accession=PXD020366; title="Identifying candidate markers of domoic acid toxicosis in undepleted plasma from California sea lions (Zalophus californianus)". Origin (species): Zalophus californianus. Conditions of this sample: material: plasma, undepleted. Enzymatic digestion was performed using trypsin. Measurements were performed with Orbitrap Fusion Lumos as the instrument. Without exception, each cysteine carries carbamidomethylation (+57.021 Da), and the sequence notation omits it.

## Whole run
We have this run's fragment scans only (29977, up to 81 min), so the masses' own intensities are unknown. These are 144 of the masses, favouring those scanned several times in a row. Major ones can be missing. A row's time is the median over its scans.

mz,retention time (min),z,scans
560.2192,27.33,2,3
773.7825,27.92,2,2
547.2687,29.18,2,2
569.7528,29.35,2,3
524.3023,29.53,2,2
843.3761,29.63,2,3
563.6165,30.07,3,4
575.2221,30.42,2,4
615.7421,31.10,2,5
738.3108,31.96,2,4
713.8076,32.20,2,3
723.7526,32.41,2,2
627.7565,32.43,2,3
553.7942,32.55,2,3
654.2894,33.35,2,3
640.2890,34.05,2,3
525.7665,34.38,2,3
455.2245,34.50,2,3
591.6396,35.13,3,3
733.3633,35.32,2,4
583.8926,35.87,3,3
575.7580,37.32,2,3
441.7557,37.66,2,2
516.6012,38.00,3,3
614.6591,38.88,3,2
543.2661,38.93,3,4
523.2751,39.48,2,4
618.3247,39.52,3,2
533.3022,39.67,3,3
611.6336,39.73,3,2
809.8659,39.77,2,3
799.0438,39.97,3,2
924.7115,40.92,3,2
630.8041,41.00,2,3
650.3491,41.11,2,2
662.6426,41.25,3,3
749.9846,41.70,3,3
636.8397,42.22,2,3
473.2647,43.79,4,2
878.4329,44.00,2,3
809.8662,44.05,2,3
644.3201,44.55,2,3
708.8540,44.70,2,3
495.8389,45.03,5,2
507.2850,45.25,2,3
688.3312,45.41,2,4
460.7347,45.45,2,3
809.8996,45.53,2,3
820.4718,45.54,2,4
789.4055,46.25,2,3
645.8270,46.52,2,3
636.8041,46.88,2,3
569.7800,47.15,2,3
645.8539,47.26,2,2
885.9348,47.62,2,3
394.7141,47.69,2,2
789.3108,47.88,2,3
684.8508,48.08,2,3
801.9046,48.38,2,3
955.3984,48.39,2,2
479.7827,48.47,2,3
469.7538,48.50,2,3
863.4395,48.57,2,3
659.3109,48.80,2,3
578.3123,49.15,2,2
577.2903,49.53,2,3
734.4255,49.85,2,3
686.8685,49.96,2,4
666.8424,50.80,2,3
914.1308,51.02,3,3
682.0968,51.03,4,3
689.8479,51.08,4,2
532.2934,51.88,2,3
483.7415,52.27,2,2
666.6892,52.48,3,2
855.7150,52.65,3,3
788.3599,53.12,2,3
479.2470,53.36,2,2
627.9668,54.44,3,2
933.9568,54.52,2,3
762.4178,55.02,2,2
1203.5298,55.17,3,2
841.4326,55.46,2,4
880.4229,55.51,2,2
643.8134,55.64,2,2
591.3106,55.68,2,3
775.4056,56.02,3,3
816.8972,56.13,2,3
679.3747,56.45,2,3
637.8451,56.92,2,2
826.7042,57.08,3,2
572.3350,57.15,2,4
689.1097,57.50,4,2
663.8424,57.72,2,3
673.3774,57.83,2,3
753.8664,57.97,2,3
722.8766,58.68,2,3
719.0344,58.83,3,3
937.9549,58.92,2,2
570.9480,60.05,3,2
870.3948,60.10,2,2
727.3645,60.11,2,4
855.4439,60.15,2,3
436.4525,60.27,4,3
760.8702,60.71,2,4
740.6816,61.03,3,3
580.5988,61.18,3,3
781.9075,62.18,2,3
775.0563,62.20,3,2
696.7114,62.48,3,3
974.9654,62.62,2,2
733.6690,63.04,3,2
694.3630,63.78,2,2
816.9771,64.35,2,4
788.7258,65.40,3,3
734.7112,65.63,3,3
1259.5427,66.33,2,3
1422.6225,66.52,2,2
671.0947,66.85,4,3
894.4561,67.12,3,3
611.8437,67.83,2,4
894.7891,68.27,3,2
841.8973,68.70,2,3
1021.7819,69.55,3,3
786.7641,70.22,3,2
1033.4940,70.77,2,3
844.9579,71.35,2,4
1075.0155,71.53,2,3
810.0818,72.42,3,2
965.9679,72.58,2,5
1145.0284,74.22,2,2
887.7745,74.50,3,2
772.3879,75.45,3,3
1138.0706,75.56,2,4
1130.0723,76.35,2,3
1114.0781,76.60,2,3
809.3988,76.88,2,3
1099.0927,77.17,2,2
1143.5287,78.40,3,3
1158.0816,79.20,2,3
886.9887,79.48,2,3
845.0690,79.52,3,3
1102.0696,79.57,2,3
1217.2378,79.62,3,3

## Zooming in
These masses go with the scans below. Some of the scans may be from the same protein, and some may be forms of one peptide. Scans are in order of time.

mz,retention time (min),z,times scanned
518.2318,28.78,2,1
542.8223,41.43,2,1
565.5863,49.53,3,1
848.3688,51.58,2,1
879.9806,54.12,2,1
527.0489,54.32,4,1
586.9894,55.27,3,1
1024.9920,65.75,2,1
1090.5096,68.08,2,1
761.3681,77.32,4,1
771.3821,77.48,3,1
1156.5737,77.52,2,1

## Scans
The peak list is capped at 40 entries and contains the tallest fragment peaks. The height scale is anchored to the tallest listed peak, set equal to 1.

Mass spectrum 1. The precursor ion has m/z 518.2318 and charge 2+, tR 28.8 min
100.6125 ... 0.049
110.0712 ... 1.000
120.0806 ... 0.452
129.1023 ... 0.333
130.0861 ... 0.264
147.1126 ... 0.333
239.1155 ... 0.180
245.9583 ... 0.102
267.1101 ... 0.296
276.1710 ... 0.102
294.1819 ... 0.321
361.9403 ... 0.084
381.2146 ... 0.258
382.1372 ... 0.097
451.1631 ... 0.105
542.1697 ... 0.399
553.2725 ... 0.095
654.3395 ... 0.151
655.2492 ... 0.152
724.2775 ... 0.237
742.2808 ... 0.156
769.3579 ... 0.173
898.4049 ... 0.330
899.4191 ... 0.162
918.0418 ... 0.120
Match: HEDCLSFK
Confidence: secure
Other contenders: none close
Protein: Complement C3 (C3, A0A6J2C6Z1)
Assignments:
| m/z | ion |
|---|---|
| 147.1126 | y1 |
| 294.1819 | y2 |
| 381.2146 | y3 |
| 654.3395 | y5 |
| 769.3579 | y6 |
| 898.4049 | y7 |
| 267.1101 | b2 |
| 382.1372 | b3 |
| 542.1697 | b4 |
| 655.2492 | b5 |
| 742.2808 | b6 |
| 129.1023 | y1-H2O |
| 130.0861 | y1-NH3 |
| 276.1710 | y2-H2O |
| 724.2775 | b6-H2O |
| 239.1155 | a2 |
| 110.0712 | imm. H |
| 120.0806 | imm. F |

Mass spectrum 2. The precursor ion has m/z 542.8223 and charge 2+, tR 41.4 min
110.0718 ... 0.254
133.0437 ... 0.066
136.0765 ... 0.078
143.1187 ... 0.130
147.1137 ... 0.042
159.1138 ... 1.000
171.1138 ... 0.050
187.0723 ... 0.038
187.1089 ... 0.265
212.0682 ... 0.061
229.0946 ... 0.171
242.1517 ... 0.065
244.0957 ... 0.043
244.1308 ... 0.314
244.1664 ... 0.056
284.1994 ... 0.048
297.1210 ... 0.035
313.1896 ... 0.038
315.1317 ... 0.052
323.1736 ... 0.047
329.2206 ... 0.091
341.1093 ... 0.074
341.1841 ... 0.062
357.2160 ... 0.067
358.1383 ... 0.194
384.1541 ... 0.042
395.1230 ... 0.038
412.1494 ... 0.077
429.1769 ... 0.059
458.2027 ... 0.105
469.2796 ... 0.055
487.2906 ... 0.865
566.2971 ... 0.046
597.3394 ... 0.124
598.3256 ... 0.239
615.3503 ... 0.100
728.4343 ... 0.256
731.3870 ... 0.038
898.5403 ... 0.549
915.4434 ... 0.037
Match: SVGLIQPGSVK
Confidence: secure
Other contenders: none close
Protein: Complement C3 (C3, A0A6J2C6Z1)
Assignments:
| m/z | ion |
|---|---|
| 147.1137 | y1 |
| 487.2906 | y5 |
| 615.3503 | y6 |
| 728.4343 | y7 |
| 898.5403 | y9 |
| 187.1089 | b2 |
| 244.1308 | b3 |
| 357.2160 | b4 |
| 469.2796 | y5-H2O |
| 597.3394 | y6-H2O |
| 598.3256 | y6-NH3 |
| 159.1138 | a2 |
| 329.2206 | a4 |
| 143.1187 | internal-GL-CO |
| 171.1138 | internal-GL |
| 242.1517 | internal-IQ |
| 284.1994 | internal-GLI |
| 341.1841 | internal-PGSV |

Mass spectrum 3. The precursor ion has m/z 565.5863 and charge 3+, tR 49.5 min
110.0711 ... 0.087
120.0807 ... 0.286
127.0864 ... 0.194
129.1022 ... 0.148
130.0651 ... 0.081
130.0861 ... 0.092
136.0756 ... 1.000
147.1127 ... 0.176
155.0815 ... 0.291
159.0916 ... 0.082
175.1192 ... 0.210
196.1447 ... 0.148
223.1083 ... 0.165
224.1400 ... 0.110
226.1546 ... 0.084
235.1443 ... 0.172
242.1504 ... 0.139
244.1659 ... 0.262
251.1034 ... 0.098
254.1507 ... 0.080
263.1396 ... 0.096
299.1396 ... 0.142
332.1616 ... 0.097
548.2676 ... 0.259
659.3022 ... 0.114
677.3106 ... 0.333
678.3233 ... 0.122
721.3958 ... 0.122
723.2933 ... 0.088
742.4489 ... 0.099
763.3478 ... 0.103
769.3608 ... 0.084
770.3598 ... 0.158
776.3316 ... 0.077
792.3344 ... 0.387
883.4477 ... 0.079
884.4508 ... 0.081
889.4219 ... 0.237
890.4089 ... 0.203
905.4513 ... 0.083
Match: VYSYYNLDENCVR
Confidence: probable
Other contenders: none close
Protein: Complement C3 (C3, A0A6J2C6Z1)
Assignments:
| m/z | ion |
|---|---|
| 175.1192 | y1 |
| 548.2676 | y4 |
| 677.3106 | y5 |
| 792.3344 | y6 |
| 263.1396 | b2 |
| 659.3022 | y5-H2O |
| 332.1616 | b3-H2O |
| 235.1443 | a2 |
| 136.0756 | imm. Y |

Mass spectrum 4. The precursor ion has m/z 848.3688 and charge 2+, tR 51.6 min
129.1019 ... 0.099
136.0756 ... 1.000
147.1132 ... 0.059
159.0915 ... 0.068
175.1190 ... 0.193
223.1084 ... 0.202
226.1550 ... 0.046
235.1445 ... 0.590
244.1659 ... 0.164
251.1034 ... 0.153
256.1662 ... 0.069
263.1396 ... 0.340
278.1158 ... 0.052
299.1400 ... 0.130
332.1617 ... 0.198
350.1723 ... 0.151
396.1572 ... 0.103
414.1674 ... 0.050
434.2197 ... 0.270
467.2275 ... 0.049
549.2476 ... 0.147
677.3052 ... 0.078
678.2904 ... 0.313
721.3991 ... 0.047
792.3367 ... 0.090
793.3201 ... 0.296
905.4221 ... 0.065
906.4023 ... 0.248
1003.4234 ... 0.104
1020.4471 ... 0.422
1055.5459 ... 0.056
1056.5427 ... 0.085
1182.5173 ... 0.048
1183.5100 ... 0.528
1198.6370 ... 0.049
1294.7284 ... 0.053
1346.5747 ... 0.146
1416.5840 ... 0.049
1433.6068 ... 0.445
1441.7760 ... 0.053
Against scan 3, the neutral mass is about 0.99 Da heavier. Shared peaks include that scan's b2 and y1. Moved by the same mass: scan 3's y4 to 549.2476, y5 to 678.2904, y6 to 793.3201.
Match: VYSYYNLDEN[Deamidated]CVR
Confidence: secure
Other contenders: none close
Protein: Complement C3 (C3, A0A6J2C6Z1)
Assignments:
| m/z | ion |
|---|---|
| 175.1190 | y1 |
| 434.2197 | y3 |
| 549.2476 | y4 |
| 678.2904 | y5 |
| 793.3201 | y6 |
| 906.4023 | y7 |
| 1020.4471 | y8 |
| 1183.5100 | y9 |
| 1346.5747 | y10 |
| 1433.6068 | y11 |
| 263.1396 | b2 |
| 350.1723 | b3 |
| 1003.4234 | y8-NH3 |
| 1416.5840 | y11-NH3 |
| 332.1617 | b3-H2O |
| 235.1445 | a2 |
| 223.1084 | internal-YS-CO |
| 251.1034 | internal-YS |
| 278.1158 | internal-YN |
| 396.1572 | internal-YSY-H2O |
| 414.1674 | internal-YSY |
| 136.0756 | imm. Y |

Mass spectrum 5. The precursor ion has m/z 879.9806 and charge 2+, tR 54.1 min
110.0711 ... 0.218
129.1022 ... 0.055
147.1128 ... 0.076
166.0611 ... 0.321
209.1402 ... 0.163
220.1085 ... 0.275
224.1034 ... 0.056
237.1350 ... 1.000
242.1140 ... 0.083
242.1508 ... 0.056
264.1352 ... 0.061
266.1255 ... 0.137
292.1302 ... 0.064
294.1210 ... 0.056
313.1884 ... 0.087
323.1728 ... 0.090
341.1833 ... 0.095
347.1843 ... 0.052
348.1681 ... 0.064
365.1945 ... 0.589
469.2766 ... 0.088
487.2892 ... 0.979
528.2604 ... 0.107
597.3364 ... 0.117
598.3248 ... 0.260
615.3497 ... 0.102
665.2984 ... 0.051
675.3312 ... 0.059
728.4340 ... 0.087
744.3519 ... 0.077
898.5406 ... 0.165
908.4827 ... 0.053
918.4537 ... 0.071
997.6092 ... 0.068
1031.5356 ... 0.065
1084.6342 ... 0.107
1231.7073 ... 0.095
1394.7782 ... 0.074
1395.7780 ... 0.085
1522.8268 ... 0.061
Against scan 2, this peptide measures about 674.32 Da heavier. The peaks in common include scan 2's y1, y5, y6, y7 and y9. Moved by the same mass: scan 2's b3 to 918.4537 (b8 here), b4 to 1031.5356 (b9 here).
Match: VHQYFSVGLIQPGSVK
Confidence: secure
Other contenders: none close
Protein: Complement C3 (C3, A0A6J2C6Z1)
Assignments:
| m/z | ion |
|---|---|
| 147.1128 | y1 |
| 487.2892 | y5 |
| 615.3497 | y6 |
| 728.4340 | y7 |
| 898.5406 | y9 |
| 997.6092 | y10 |
| 1084.6342 | y11 |
| 1231.7073 | y12 |
| 1394.7782 | y13 |
| 1522.8268 | y14 |
| 237.1350 | b2 |
| 365.1945 | b3 |
| 528.2604 | b4 |
| 675.3312 | b5 |
| 918.4537 | b8 |
| 1031.5356 | b9 |
| 129.1022 | y1-H2O |
| 469.2766 | y5-H2O |
| 597.3364 | y6-H2O |
| 598.3248 | y6-NH3 |
| 347.1843 | b3-H2O |
| 348.1681 | b3-NH3 |
| 744.3519 | b6-H2O |
| 209.1402 | a2 |
| 224.1034 | internal-PGS-H2O |
| 242.1140 | internal-PGS |
| 242.1508 | internal-IQ |
| 264.1352 | internal-QY-CO |
| 266.1255 | internal-HQ |
| 292.1302 | internal-QY |
| 341.1833 | internal-PGSV |
| 110.0711 | imm. H |
| 1395.7780 | y13+i |

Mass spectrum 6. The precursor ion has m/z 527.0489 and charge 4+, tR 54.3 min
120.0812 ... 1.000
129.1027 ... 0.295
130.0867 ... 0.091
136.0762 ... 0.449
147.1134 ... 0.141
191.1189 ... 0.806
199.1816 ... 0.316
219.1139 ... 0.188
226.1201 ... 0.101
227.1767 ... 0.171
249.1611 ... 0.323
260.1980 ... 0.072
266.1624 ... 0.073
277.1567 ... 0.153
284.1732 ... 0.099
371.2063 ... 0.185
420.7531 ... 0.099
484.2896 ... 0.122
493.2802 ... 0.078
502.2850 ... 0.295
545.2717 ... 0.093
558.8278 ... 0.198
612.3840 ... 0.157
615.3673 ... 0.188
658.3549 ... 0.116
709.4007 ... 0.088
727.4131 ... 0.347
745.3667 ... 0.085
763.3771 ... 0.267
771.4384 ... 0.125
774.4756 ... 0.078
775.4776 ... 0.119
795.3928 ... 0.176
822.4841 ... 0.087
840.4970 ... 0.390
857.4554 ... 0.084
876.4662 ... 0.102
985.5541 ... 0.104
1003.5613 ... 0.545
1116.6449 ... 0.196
Match: AFSNKNTLIIYLDKISHK
Confidence: secure
Other contenders: none close
Protein: Complement C3 (C3, A0A6J2C6Z1)
Assignments:
| m/z | ion |
|---|---|
| 147.1134 | y1 |
| 284.1732 | y2 |
| 371.2063 | y3 |
| 484.2896 | y4 |
| 612.3840 | y5 |
| 727.4131 | y6 |
| 840.4970 | y7 |
| 420.7531 | y7^2 |
| 1003.5613 | y8 |
| 502.2850 | y8^2 |
| 1116.6449 | y9 |
| 558.8278 | y9^2 |
| 615.3673 | y10^2 |
| 219.1139 | b2 |
| 763.3771 | b7 |
| 876.4662 | b8 |
| 129.1027 | y1-H2O |
| 130.0867 | y1-NH3 |
| 266.1624 | y2-H2O |
| 709.4007 | y6-H2O |
| 822.4841 | y7-H2O |
| 985.5541 | y8-H2O |
| 493.2802 | y8-H2O^2 |
| 745.3667 | b7-H2O |
| 191.1189 | a2 |
| 199.1816 | internal-LI-CO |
| 227.1767 | internal-LI |
| 249.1611 | internal-IY-CO |
| 277.1567 | internal-IY |
| 120.0812 | imm. F |
| 136.0762 | imm. Y |

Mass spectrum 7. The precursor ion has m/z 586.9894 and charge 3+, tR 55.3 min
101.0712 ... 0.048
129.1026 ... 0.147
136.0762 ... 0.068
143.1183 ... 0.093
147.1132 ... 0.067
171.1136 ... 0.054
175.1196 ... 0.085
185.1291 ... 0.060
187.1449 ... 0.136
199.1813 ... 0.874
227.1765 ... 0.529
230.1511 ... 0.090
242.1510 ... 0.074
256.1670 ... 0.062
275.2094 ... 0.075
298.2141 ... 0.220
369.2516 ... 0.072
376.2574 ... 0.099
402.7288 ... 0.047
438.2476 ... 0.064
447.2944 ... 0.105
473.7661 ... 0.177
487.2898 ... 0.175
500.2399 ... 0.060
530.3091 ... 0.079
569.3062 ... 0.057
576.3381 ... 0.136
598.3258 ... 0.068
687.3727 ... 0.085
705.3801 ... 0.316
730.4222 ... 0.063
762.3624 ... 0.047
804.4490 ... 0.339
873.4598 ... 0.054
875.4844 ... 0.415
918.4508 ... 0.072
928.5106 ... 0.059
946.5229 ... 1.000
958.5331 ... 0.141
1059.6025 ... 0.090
Same neutral mass as scan 5, in a different charge state. Shared peaks include scan 5's b8, y1 and y5.
Match: VHQYFSVGLIQPGSVK
Confidence: probable
Other contenders: none close
Protein: Complement C3 (C3, A0A6J2C6Z1)
Assignments:
| m/z | ion |
|---|---|
| 147.1132 | y1 |
| 487.2898 | y5 |
| 762.3624 | b6 |
| 918.4508 | b8 |
| 129.1026 | y1-H2O |
| 598.3258 | y6-NH3 |
| 101.0712 | imm. Q |
| 136.0762 | imm. Y |

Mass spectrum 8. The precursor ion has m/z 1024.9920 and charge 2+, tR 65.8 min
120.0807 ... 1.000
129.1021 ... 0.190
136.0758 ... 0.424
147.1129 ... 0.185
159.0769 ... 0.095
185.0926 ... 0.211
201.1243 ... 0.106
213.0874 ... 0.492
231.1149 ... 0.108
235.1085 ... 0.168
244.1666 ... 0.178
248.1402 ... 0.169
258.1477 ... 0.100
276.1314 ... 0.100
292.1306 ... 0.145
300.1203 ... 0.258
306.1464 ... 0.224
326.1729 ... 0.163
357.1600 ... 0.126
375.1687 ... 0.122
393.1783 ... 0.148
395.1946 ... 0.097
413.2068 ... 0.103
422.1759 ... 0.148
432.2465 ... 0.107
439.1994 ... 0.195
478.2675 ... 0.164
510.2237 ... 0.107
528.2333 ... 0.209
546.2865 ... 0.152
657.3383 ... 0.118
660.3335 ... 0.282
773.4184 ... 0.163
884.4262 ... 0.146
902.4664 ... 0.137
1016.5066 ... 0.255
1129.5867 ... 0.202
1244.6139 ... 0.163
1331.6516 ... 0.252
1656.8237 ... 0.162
Match: TGFSPDLSDLNELNNGVEK
Confidence: secure
Other contenders: none close
Protein: Complement C3 (C3, A0A6J2C6Z1)
Assignments:
| m/z | ion |
|---|---|
| 147.1129 | y1 |
| 432.2465 | y4 |
| 546.2865 | y5 |
| 660.3335 | y6 |
| 773.4184 | y7 |
| 902.4664 | y8 |
| 1016.5066 | y9 |
| 1129.5867 | y10 |
| 1244.6139 | y11 |
| 1331.6516 | y12 |
| 1656.8237 | y15 |
| 159.0769 | b2 |
| 306.1464 | b3 |
| 393.1783 | b4 |
| 129.1021 | y1-H2O |
| 258.1477 | y2-H2O |
| 375.1687 | b4-H2O |
| 185.0926 | internal-SP |
| 201.1243 | internal-LS |
| 213.0874 | internal-PD |
| 235.1085 | internal-FS |
| 292.1306 | internal-GFS |
| 300.1203 | internal-SPD |
| 326.1729 | internal-PDL |
| 413.2068 | internal-SPDL |
| 528.2333 | internal-PDLSD |
| 120.0807 | imm. F |

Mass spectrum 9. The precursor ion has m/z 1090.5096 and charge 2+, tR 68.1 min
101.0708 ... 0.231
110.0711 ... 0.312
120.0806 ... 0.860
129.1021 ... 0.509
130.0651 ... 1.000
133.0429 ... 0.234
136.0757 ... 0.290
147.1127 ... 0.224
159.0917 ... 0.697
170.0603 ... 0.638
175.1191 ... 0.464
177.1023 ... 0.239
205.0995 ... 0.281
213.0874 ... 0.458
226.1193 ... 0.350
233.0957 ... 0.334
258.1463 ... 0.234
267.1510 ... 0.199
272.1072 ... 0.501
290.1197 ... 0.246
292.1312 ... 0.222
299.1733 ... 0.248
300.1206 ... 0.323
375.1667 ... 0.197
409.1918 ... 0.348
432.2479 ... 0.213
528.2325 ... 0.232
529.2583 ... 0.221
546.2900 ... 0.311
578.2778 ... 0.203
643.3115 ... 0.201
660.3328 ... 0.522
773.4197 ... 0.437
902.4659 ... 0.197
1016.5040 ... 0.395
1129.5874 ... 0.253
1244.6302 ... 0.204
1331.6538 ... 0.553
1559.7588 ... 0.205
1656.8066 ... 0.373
Relative to scan 8, this peptide measures about 131.04 Da heavier. Recurring here: scan 8's y6, y7, y8, y9, y10, y11, y12 and y15. Moved by the same mass: that scan's b2 to 290.1197 (b3 here).
Match: MTGFSPDLSDLNELNNGVEK
Confidence: secure
Other contenders: none close
Protein: Complement C3 (C3, A0A6J2C6Z1)
Assignments:
| m/z | ion |
|---|---|
| 147.1127 | y1 |
| 432.2479 | y4 |
| 546.2900 | y5 |
| 660.3328 | y6 |
| 773.4197 | y7 |
| 902.4659 | y8 |
| 1016.5040 | y9 |
| 1129.5874 | y10 |
| 1244.6302 | y11 |
| 1331.6538 | y12 |
| 1559.7588 | y14 |
| 1656.8066 | y15 |
| 233.0957 | b2 |
| 290.1197 | b3 |
| 129.1021 | y1-H2O |
| 258.1463 | y2-H2O |
| 529.2583 | y5-NH3 |
| 643.3115 | y6-NH3 |
| 272.1072 | b3-H2O |
| 205.0995 | a2 |
| 213.0874 | internal-PD |
| 292.1312 | internal-GFS |
| 300.1206 | internal-SPD |
| 528.2325 | internal-PDLSD |
| 120.0806 | imm. F |

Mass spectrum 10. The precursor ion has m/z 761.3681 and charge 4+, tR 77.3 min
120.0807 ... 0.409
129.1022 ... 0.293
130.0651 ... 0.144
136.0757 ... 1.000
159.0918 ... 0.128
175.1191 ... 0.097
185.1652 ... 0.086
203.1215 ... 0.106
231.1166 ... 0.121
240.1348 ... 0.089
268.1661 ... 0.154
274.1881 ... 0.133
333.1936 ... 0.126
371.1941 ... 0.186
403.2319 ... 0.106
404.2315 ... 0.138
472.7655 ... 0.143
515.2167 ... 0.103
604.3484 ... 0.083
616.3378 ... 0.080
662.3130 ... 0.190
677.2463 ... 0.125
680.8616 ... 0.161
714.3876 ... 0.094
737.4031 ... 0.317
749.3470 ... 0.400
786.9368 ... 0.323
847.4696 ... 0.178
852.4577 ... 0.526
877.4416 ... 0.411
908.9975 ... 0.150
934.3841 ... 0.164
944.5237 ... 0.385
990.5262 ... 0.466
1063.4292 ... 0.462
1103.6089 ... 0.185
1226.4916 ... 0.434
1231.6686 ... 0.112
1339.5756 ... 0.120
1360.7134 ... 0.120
Match: KEPSDDFDEYIMVIEQIIKSGSDEVR
Confidence: secure
Other contenders: none close
Protein: Complement C3 (C3, A0A6J2C6Z1)
Assignments:
| m/z | ion |
|---|---|
| 175.1191 | y1 |
| 274.1881 | y2 |
| 403.2319 | y3 |
| 662.3130 | y6 |
| 749.3470 | y7 |
| 877.4416 | y8 |
| 990.5262 | y9 |
| 1103.6089 | y10 |
| 1231.6686 | y11 |
| 616.3378 | y11^2 |
| 1360.7134 | y12 |
| 680.8616 | y12^2 |
| 737.4031 | y13^2 |
| 786.9368 | y14^2 |
| 852.4577 | y15^2 |
| 908.9975 | y16^2 |
| 934.3841 | b8 |
| 1063.4292 | b9 |
| 1226.4916 | b10 |
| 1339.5756 | b11 |
| 240.1348 | b2-H2O |
| 203.1215 | internal-MV-CO |
| 231.1166 | internal-MV |
| 371.1941 | internal-IEQ |
| 677.2463 | internal-PSDDFD |
| 120.0807 | imm. F |
| 136.0757 | imm. Y |

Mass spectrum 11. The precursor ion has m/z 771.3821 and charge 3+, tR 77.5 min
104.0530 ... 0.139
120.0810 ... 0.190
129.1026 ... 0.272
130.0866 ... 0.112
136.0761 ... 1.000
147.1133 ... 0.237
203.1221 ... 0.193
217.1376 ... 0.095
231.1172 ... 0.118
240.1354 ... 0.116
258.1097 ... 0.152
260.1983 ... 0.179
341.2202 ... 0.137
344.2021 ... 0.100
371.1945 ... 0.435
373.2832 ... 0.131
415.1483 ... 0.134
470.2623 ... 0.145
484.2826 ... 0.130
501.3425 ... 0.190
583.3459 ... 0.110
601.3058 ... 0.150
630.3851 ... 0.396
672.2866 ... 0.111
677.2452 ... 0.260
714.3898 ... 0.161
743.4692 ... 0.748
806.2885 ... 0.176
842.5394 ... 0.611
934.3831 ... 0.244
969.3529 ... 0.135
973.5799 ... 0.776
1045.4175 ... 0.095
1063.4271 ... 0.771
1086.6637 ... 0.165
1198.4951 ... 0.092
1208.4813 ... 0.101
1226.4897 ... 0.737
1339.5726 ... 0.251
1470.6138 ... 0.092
Relative to scan 10, this peptide measures about 730.32 Da lighter. Recurring here: that scan's b8, b9, b10 and b11. Shifted by that mass: that scan's y10 to 373.2832 (y3 here), y11 to 501.3425 (y4 here), y12 to 630.3851 (y5 here).
Match: KEPSDDFDEYIMVIEQIIK
Confidence: secure
Other contenders: none close
Protein: Complement C3 (C3, A0A6J2C6Z1)
Assignments:
| m/z | ion |
|---|---|
| 147.1133 | y1 |
| 260.1983 | y2 |
| 373.2832 | y3 |
| 501.3425 | y4 |
| 630.3851 | y5 |
| 743.4692 | y6 |
| 842.5394 | y7 |
| 973.5799 | y8 |
| 1086.6637 | y9 |
| 672.2866 | b6 |
| 934.3831 | b8 |
| 1063.4271 | b9 |
| 1226.4897 | b10 |
| 1339.5726 | b11 |
| 1470.6138 | b12 |
| 129.1026 | y1-H2O |
| 130.0866 | y1-NH3 |
| 240.1354 | b2-H2O |
| 1045.4175 | b9-H2O |
| 1208.4813 | b10-H2O |
| 1198.4951 | a10 |
| 203.1221 | internal-MV-CO |
| 231.1172 | internal-MV |
| 258.1097 | internal-EQ |
| 344.2021 | internal-IMV |
| 371.1945 | internal-IEQ |
| 415.1483 | internal-PSDD |
| 470.2623 | internal-VIEQ |
| 484.2826 | internal-IEQI |
| 677.2452 | internal-PSDDFD |
| 104.0530 | imm. M |
| 120.0810 | imm. F |
| 136.0761 | imm. Y |

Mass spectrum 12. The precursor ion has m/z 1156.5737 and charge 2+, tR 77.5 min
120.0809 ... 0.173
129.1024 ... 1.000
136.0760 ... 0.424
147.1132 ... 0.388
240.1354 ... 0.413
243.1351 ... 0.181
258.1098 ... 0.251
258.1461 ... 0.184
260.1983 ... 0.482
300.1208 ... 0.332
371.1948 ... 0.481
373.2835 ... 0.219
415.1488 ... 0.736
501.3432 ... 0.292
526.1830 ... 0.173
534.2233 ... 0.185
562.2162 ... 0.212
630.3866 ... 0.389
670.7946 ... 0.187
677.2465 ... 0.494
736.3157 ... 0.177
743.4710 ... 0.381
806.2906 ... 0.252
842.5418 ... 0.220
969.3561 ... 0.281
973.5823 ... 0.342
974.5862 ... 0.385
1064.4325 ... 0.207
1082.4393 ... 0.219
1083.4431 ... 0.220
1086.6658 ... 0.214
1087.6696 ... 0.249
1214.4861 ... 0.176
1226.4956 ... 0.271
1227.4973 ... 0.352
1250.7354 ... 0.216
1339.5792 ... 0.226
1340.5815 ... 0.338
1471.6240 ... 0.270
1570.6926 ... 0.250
The same neutral mass as scan 11, in a different charge state and at about the same time. Recurring here: that scan's y2, y3, y4, y5, y6, y7, y8 and y9.
Match: KEPSDDFDEYIMVIEQIIK
Confidence: secure
Other contenders: none close
Protein: Complement C3 (C3, A0A6J2C6Z1)
Assignments:
| m/z | ion |
|---|---|
| 147.1132 | y1 |
| 260.1983 | y2 |
| 373.2835 | y3 |
| 501.3432 | y4 |
| 630.3866 | y5 |
| 743.4710 | y6 |
| 842.5418 | y7 |
| 973.5823 | y8 |
| 1086.6658 | y9 |
| 258.1461 | b2 |
| 1226.4956 | b10 |
| 1339.5792 | b11 |
| 129.1024 | y1-H2O |
| 240.1354 | b2-H2O |
| 300.1208 | internal-PSD |
| 371.1948 | internal-IEQ |
| 415.1488 | internal-PSDD |
| 562.2162 | internal-PSDDF |
| 677.2465 | internal-PSDDFD |
| 120.0809 | imm. F |
| 136.0760 | imm. Y |
| 974.5862 | y8+i |
| 1087.6696 | y9+i |
| 1227.4973 | b10+i |
| 1340.5815 | b11+i |

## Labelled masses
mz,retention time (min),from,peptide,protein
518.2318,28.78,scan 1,HEDCLSFK,Complement C3 (A0A6J2C6Z1)
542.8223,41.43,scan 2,SVGLIQPGSVK,Complement C3 (A0A6J2C6Z1)
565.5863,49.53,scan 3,VYSYYNLDENCVR,Complement C3 (A0A6J2C6Z1)
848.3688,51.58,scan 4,VYSYYNLDEN[Deamidated]CVR,Complement C3 (A0A6J2C6Z1)
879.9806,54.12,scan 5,VHQYFSVGLIQPGSVK,Complement C3 (A0A6J2C6Z1)
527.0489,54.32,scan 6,AFSNKNTLIIYLDKISHK,Complement C3 (A0A6J2C6Z1)
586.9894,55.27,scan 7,VHQYFSVGLIQPGSVK,Complement C3 (A0A6J2C6Z1)
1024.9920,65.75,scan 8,TGFSPDLSDLNELNNGVEK,Complement C3 (A0A6J2C6Z1)
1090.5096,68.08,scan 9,MTGFSPDLSDLNELNNGVEK,Complement C3 (A0A6J2C6Z1)
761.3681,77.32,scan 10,KEPSDDFDEYIMVIEQIIKSGSDEVR,Complement C3 (A0A6J2C6Z1)
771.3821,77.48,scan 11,KEPSDDFDEYIMVIEQIIK,Complement C3 (A0A6J2C6Z1)
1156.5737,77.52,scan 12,KEPSDDFDEYIMVIEQIIK,Complement C3 (A0A6J2C6Z1)

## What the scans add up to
- Scans 1, 2, 3, 4, 5, 6, 7, 8, 9, 10, 11 and 12: 9 peptides of Complement C3 (C3, A0A6J2C6Z1). These scans cover residues 1407-1426, 1436-1490 and 1550-1575 of its 1661 residues.